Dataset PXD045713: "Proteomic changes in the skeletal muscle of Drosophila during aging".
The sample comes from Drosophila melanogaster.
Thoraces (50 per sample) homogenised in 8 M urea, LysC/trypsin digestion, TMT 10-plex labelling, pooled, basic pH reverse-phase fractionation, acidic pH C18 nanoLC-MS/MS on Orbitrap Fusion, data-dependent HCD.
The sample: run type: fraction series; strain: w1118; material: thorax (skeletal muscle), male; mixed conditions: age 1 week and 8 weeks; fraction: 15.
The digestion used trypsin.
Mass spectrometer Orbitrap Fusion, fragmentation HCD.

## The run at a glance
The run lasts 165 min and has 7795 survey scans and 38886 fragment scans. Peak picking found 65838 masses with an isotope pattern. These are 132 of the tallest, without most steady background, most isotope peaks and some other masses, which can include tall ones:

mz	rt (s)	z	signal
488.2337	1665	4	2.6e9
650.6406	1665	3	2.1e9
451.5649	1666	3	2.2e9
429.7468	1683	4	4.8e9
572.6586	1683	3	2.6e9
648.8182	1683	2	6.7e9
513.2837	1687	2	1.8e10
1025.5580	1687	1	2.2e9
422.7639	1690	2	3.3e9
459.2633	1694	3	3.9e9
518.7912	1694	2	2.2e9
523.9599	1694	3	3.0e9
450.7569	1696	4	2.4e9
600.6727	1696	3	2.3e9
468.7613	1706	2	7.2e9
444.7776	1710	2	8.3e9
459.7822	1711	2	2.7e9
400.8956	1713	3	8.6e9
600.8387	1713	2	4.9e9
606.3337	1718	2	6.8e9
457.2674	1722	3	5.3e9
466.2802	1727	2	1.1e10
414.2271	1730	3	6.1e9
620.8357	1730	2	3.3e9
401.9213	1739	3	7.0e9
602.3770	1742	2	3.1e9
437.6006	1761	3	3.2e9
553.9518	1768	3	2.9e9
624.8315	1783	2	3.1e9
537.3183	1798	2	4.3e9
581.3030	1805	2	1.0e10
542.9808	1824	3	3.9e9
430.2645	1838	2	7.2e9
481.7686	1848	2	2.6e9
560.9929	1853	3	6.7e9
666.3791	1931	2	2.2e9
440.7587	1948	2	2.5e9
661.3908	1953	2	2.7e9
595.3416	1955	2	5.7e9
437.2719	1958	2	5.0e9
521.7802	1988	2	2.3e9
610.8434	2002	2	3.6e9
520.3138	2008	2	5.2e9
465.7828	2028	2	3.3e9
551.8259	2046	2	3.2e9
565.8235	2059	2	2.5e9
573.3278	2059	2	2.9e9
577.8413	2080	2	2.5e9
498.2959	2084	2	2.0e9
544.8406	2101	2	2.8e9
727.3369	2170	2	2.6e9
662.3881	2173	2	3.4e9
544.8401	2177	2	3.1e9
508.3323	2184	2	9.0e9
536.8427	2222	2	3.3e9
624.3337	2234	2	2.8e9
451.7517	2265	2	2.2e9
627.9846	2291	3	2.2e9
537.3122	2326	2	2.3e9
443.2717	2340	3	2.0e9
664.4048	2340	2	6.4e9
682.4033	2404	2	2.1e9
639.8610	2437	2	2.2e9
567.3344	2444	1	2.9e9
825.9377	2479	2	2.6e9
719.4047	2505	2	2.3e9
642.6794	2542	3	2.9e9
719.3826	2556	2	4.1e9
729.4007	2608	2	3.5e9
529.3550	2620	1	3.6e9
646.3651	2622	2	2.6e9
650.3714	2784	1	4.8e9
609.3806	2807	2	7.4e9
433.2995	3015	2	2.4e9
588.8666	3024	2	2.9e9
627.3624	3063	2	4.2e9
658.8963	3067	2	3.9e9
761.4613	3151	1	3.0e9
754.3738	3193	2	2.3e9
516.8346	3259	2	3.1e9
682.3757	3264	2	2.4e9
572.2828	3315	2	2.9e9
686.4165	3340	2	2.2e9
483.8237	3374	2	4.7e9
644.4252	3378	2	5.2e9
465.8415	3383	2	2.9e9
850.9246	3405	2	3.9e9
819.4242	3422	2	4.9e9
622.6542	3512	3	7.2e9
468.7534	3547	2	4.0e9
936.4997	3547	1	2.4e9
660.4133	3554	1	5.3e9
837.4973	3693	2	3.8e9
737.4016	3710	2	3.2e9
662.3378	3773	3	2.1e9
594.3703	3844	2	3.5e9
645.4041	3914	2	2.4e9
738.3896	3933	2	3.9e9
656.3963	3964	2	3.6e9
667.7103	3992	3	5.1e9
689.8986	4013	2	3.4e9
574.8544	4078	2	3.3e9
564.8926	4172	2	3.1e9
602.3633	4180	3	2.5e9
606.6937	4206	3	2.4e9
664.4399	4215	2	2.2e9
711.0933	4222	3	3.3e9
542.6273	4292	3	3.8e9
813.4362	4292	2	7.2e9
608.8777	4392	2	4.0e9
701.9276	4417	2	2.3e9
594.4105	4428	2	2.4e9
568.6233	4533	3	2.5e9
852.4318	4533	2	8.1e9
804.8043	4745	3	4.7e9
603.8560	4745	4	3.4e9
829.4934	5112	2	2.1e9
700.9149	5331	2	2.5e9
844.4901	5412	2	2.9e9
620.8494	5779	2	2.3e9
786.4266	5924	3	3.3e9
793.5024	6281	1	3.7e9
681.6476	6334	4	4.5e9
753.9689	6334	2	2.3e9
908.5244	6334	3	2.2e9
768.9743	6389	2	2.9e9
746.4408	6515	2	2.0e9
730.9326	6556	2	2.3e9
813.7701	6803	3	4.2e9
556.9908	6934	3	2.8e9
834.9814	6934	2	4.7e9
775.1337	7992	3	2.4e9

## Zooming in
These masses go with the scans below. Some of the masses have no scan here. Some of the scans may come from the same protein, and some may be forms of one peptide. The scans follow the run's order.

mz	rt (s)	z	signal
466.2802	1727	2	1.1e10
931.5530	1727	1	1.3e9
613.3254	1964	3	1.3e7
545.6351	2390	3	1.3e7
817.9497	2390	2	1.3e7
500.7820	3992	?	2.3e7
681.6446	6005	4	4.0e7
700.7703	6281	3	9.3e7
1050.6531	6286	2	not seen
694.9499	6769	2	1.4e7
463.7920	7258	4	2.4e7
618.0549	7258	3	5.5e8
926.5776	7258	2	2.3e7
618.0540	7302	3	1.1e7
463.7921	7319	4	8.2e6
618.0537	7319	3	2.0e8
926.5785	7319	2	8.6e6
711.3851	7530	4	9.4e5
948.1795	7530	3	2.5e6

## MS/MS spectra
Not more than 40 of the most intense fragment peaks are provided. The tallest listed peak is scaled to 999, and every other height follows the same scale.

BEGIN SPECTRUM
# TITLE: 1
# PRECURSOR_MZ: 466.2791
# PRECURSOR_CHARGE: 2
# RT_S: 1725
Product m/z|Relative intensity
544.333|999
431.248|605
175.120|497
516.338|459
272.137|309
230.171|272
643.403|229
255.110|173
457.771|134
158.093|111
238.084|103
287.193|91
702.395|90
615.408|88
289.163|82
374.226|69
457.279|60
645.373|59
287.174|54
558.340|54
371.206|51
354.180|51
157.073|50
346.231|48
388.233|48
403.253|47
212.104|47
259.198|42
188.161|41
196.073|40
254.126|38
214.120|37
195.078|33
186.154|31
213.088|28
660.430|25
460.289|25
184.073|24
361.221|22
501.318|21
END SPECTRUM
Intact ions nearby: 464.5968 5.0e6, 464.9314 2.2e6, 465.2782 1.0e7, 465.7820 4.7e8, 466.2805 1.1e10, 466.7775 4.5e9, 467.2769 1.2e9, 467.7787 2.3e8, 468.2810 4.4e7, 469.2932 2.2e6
Interpretation: (+229.16)-GSGLVNR, 99%
Assigned peaks:
ion	m/z
y1	175.12
y2	289.16
y3	388.23
y4	501.32
y5	558.34
y6	645.37
b1	287.19
b2	374.23
b3	431.25
b4	544.33
b5	643.40
y1-NH3	158.09
y2-NH3	272.14
y3-NH3	371.21
a1	259.20
a2	346.23
a3	403.25
a4	516.34
a5	615.41
p-H2O 2+	457.28
p-NH3 2+	457.77
VN internal	214.12
cleaved tag	230.17

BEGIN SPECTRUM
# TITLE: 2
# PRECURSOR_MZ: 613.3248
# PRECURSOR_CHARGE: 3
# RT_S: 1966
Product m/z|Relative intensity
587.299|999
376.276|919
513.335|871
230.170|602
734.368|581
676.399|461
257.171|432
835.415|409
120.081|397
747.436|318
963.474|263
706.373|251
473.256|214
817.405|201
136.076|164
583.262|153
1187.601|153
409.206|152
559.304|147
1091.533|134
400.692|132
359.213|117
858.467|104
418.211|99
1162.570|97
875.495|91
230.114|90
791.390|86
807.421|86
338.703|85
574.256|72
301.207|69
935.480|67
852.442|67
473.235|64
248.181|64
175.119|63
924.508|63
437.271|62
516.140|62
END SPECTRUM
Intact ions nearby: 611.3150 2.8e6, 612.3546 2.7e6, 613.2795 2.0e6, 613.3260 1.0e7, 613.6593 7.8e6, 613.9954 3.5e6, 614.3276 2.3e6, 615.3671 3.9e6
Interpretation: (+229.16)-ENNFTQQAYHK(+229.16), 99%
Assigned peaks:
ion	m/z
y1	376.28
y2	513.34
y2 2+	257.17
y3	676.40
y3 2+	338.70
y4	747.44
y5	875.50
b1	359.21
b2	473.26
b3	587.30
b4	734.37
b5	835.42
b6	963.47
b7	1091.53
b8	1162.57
y5-NH3	858.47
b5-H2O	817.41
a3	559.30
a4	706.37
a5	807.42
a6	935.48
TQ internal	230.11
F immonium	120.08
Y immonium	136.08
cleaved tag	230.17

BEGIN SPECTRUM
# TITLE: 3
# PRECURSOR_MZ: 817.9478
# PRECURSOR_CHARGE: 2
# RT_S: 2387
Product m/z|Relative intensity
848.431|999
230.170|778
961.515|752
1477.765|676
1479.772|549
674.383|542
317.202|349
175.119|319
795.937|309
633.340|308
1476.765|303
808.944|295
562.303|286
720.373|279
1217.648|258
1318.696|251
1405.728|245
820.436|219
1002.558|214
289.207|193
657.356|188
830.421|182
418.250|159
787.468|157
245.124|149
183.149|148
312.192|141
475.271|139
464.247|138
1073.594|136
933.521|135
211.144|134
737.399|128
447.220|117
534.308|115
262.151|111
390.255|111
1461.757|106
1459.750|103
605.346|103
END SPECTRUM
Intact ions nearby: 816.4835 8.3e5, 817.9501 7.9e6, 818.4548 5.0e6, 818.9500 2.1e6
Interpretation: (+229.16)-STGSASQLPITTSR, 99%
Assigned peaks:
ion	m/z
y1	175.12
y2	262.15
y4	464.25
y6	674.38
y7	787.47
y9	1002.56
y10	1073.59
y12	1217.65
y13	1318.70
b1	317.20
b2	418.25
b3	475.27
b4	562.30
b5	633.34
b6	720.37
b7	848.43
b8	961.52
y2-NH3	245.12
y4-NH3	447.22
y6-NH3	657.36
b7-H2O	830.42
a1	289.21
a2	390.26
a4	534.31
a5	605.35
a7	820.44
a8	933.52
p-H2O 2+	808.94
LP-CO internal	183.15
LP internal	211.14
PIT internal	312.19
cleaved tag	230.17

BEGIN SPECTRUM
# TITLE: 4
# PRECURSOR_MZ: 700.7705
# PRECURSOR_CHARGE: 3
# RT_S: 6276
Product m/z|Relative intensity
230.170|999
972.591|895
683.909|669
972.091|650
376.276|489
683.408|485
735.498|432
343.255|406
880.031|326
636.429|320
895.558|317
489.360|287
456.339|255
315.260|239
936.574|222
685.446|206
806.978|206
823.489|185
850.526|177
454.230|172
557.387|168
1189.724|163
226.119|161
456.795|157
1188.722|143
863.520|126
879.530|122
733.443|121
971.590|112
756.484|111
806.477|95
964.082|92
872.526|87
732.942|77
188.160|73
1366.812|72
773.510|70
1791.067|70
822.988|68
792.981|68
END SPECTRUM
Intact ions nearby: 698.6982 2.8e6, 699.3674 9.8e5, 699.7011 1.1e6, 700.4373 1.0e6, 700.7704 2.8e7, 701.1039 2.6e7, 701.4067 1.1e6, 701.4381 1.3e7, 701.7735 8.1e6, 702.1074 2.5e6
Interpretation: (+229.16)-LLTQARPQLDVFLK(+229.16), 99%
Assigned peaks:
ion	m/z
y1	376.28
y2	489.36
y3	636.43
y4	735.50
y5	850.53
y8	1188.72
y12 2+	822.99
y13 2+	879.53
b1	343.26
b2	456.34
b3	557.39
b4	685.45
b5	756.48
b6 2+	456.80
b10 2+	683.41
b11 2+	732.94
b12 2+	806.48
b6-NH3	895.56
a1	315.26
PQ internal	226.12
PQLD internal	454.23
cleaved tag	230.17
b10 2+ isotope	683.91
b11 2+ isotope	733.44
y8 isotope	1189.72

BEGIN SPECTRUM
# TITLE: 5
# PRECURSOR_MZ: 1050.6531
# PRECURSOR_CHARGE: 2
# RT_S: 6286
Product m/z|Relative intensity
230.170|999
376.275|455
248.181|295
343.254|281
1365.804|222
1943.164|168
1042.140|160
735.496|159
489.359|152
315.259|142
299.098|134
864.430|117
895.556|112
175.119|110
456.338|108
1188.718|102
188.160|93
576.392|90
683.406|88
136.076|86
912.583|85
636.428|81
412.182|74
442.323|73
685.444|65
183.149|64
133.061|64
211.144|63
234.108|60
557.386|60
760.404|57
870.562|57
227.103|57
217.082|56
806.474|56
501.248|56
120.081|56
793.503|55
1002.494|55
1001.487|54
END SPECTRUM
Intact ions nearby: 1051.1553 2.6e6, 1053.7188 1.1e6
The same neutral mass as scan 4, in a different charge state and at about the same time. Shared peaks include that scan's b4, b10 2+, b12 2+, y1, y2, y3, y4 and y8.
Interpretation: (+229.16)-LLTQARPQLDVFLK(+229.16), 99%
Assigned peaks:
ion	m/z
y1	376.28
y2	489.36
y3	636.43
y4	735.50
y8	1188.72
b1	343.25
b2	456.34
b3	557.39
b4	685.44
b6	912.58
b10	1365.80
b10 2+	683.41
b12 2+	806.47
b6-NH3	895.56
a1	315.26
p-NH3 2+	1042.14
F immonium	120.08
cleaved tag	230.17

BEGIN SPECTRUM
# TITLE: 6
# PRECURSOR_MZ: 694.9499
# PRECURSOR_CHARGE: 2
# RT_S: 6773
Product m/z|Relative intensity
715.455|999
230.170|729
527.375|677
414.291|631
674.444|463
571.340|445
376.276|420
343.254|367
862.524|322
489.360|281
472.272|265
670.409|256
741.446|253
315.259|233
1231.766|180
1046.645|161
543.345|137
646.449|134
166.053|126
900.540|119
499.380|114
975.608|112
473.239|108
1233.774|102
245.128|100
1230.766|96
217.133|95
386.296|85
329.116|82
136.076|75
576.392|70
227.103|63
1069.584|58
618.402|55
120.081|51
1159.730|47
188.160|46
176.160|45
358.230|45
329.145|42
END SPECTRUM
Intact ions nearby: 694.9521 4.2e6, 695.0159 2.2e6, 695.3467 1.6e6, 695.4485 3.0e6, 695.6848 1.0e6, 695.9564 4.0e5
Interpretation: (+229.16)-LALFPEIK(+229.16), 99%
Assigned peaks:
ion	m/z
y1	376.28
y2	489.36
y3	618.40
y4	715.46
y4 2+	358.23
y5	862.52
y6	975.61
y7	1046.65
b1	343.25
b2	414.29
b3	527.38
b4	674.44
b6	900.54
a1	315.26
a2	386.30
a3	499.38
a4	646.45
FP-CO internal	217.13
PE internal	227.10
FP internal	245.13
F immonium	120.08
cleaved tag	230.17

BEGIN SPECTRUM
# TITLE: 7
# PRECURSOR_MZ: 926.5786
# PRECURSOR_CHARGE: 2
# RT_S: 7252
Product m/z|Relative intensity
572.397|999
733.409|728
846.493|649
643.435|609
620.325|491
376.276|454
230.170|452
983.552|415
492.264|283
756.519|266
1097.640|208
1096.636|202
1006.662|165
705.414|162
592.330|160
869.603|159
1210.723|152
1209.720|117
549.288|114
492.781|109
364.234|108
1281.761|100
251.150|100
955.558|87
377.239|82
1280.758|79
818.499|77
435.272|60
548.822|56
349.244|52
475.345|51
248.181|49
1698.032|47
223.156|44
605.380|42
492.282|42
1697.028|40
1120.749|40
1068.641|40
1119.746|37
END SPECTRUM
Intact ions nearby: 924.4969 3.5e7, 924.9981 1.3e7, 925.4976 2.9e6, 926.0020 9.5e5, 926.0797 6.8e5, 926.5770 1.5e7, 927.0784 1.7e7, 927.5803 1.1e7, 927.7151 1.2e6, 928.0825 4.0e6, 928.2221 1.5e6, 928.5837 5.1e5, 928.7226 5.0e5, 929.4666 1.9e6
Interpretation: (+229.16)-FDGALIHLIAPVK(+229.16), 99%
Assigned peaks:
ion	m/z
y1	376.28
y2	475.35
y3	572.40
y4	643.44
y5	756.52
y6	869.60
y7	1006.66
y8	1119.75
b1	377.24
b2	492.26
b3	549.29
b4	620.33
b5	733.41
b6	846.49
b7	983.55
b7 2+	492.28
b8	1096.64
b8 2+	548.82
b9	1209.72
b10	1280.76
a1	349.24
a4	592.33
a5	705.41
a6	818.50
a7	955.56
a8	1068.64
IH-CO internal	223.16
IH internal	251.15
LIH internal	364.23
ALIH internal	435.27
cleaved tag	230.17
b8 isotope	1097.64
y8 isotope	1120.75
b9 isotope	1210.72
b10 isotope	1281.76

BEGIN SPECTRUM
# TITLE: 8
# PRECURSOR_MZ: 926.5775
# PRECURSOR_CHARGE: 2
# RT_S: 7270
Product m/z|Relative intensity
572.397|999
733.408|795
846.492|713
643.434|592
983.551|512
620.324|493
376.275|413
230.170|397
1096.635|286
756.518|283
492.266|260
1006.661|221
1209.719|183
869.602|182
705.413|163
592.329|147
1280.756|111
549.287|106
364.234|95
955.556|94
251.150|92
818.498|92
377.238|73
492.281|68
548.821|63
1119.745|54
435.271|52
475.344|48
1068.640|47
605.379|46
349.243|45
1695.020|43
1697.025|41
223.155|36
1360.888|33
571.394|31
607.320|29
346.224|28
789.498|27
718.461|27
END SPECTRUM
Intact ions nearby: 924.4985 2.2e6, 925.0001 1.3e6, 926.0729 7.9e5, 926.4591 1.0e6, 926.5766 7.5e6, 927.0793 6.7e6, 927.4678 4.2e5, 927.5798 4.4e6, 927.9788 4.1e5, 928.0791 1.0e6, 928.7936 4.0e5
Same precursor as scan 7 and at about the same time. Recurring here: scan 7's y1, y2, y3, y4, y5, y6, y7 and y8.
Interpretation: (+229.16)-FDGALIHLIAPVK(+229.16), 99%
Assigned peaks:
ion	m/z
y1	376.28
y2	475.34
y3	572.40
y4	643.43
y5	756.52
y6	869.60
y7	1006.66
y8	1119.75
y11	1360.89
b1	377.24
b2	492.27
b3	549.29
b4	620.32
b5	733.41
b6	846.49
b7	983.55
b7 2+	492.28
b8	1096.64
b8 2+	548.82
b9	1209.72
b10	1280.76
a1	349.24
a4	592.33
a5	705.41
a6	818.50
a7	955.56
a8	1068.64
IH-CO internal	223.16
IH internal	251.15
LIH internal	364.23
ALIH internal	435.27
cleaved tag	230.17

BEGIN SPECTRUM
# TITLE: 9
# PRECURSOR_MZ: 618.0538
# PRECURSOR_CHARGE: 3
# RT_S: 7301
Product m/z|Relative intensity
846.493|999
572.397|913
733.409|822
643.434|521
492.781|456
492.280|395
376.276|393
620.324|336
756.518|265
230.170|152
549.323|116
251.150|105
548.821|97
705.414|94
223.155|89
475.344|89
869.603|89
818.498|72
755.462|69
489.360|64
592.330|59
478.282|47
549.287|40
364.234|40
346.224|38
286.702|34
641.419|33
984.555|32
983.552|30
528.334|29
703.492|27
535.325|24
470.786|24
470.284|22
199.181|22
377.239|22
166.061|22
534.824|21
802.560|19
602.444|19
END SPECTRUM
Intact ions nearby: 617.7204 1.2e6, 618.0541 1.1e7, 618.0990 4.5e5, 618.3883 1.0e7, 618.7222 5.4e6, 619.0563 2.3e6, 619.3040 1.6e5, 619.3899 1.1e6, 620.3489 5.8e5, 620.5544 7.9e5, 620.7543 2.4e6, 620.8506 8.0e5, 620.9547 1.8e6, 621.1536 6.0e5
Same neutral mass as scan 8, in a different charge state. Recurring here: scan 8's b7 2+, b8 2+, y1, y2, y3, y4, y5 and y6.
Interpretation: (+229.16)-FDGALIHLIAPVK(+229.16), 99%
Assigned peaks:
ion	m/z
y1	376.28
y2	475.34
y3	572.40
y3 2+	286.70
y4	643.43
y5	756.52
y6	869.60
b1	377.24
b3	549.29
b4	620.32
b5	733.41
b6	846.49
b7	983.55
b7 2+	492.28
b8 2+	548.82
a4	592.33
a5	705.41
a6	818.50
IH-CO internal	223.16
IH internal	251.15
LIH internal	364.23
cleaved tag	230.17
b7 2+ isotope	492.78
b8 2+ isotope	549.32
b7 isotope	984.56

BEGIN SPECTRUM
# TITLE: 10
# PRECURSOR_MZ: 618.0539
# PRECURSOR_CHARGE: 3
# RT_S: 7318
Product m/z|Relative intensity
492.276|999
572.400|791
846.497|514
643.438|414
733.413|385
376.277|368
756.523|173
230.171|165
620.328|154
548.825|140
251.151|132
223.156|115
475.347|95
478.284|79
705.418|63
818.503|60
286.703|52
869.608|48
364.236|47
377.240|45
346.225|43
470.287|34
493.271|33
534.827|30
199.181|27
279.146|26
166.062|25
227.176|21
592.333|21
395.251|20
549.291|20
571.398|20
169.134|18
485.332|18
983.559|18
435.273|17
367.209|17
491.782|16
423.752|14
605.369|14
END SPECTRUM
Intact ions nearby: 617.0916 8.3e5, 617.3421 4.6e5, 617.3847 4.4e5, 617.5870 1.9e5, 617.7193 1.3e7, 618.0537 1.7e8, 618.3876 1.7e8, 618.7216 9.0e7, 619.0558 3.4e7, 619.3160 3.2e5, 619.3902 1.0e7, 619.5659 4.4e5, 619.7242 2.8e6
Same precursor as scan 9 and at about the same time. The peaks in common include scan 9's b8 2+, y1, y2, y3, y3 2+, y4, y5 and y6.
Interpretation: (+229.16)-FDGALIHLIAPVK(+229.16), 99%
Assigned peaks:
ion	m/z
y1	376.28
y2	475.35
y3	572.40
y3 2+	286.70
y4	643.44
y5	756.52
y6	869.61
b1	377.24
b3	549.29
b4	620.33
b5	733.41
b6	846.50
b7	983.56
b8 2+	548.83
b9 2+	605.37
a4	592.33
a5	705.42
a6	818.50
LI-CO internal	199.18
IH-CO internal	223.16
LI internal	227.18
IH internal	251.15
LIH internal	364.24
ALIH internal	435.27
cleaved tag	230.17

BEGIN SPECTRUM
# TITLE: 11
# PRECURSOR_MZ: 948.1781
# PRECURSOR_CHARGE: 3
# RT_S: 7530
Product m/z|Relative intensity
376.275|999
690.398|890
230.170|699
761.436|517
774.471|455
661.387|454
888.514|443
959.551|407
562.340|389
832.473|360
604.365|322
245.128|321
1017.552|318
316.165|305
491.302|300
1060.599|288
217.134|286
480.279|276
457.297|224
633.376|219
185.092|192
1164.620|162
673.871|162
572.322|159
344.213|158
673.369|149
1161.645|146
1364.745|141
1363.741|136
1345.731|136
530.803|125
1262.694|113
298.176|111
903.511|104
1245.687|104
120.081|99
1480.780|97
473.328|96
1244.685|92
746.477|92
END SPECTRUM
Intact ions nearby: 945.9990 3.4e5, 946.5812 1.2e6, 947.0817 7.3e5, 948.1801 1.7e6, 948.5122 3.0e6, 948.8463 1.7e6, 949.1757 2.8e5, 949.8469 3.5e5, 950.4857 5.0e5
Interpretation: (+229.16)-NLFGLNATTTTPFAFGGAAAGAADK(+229.16), 99%
Assigned peaks:
ion	m/z
y1	376.28
y2	491.30
y3	562.34
y4	633.38
y5	690.40
y6	761.44
y7	832.47
y8	903.51
y10	1017.55
y11	1164.62
b1	344.21
b2	457.30
b3	604.37
b4	661.39
b5	774.47
b6	888.51
b7	959.55
b8	1060.60
b9	1161.65
b10	1262.69
b11	1363.74
y5-NH3	673.37
b10-H2O	1244.69
b11-H2O	1345.73
a5	746.48
PF-CO internal	217.13
PF internal	245.13
PFA internal	316.17
F immonium	120.08
cleaved tag	230.17
b10-H2O isotope	1245.69
b11 isotope	1364.75

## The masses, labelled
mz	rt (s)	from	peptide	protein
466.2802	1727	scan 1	(+229.16)-GSGLVNR	ATPsynG
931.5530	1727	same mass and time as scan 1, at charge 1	(+229.16)-GSGLVNR	ATPsynG
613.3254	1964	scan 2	(+229.16)-ENNFTQQAYHK(+229.16)	larp
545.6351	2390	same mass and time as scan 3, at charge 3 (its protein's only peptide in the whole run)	(+229.16)-STGSASQLPITTSR	LD47671p (Q9VMD2) (rests on one peptide)
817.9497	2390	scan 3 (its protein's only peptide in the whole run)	(+229.16)-STGSASQLPITTSR	LD47671p (Q9VMD2) (rests on one peptide)
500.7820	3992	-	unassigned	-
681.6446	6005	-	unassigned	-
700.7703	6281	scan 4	(+229.16)-LLTQARPQLDVFLK(+229.16)	ATPsynG
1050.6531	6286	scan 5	(+229.16)-LLTQARPQLDVFLK(+229.16)	ATPsynG
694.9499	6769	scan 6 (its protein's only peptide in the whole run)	(+229.16)-LALFPEIK(+229.16)	CG4364 (rests on one peptide)
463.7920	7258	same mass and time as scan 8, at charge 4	(+229.16)-FDGALIHLIAPVK(+229.16)	apolpp
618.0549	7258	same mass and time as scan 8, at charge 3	(+229.16)-FDGALIHLIAPVK(+229.16)	apolpp
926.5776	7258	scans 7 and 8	(+229.16)-FDGALIHLIAPVK(+229.16)	apolpp
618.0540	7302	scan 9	(+229.16)-FDGALIHLIAPVK(+229.16)	apolpp
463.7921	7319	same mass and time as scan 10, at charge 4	(+229.16)-FDGALIHLIAPVK(+229.16)	apolpp
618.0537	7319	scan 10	(+229.16)-FDGALIHLIAPVK(+229.16)	apolpp
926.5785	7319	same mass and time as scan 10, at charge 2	(+229.16)-FDGALIHLIAPVK(+229.16)	apolpp
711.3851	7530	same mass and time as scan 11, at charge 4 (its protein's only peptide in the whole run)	(+229.16)-NLFGLNATTTTPFAFGGAAAGAADK(+229.16)	LD43047p (Q9VGL0) (rests on one peptide)
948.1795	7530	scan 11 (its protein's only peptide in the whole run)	(+229.16)-NLFGLNATTTTPFAFGGAAAGAADK(+229.16)	LD43047p (Q9VGL0) (rests on one peptide)

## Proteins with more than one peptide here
- Scans 1, 4 and 5: 2 peptides of ATP synthase subunit g (ATPsynG, Q9VKM3). These scans cover residues 8-28 of its 99 residues.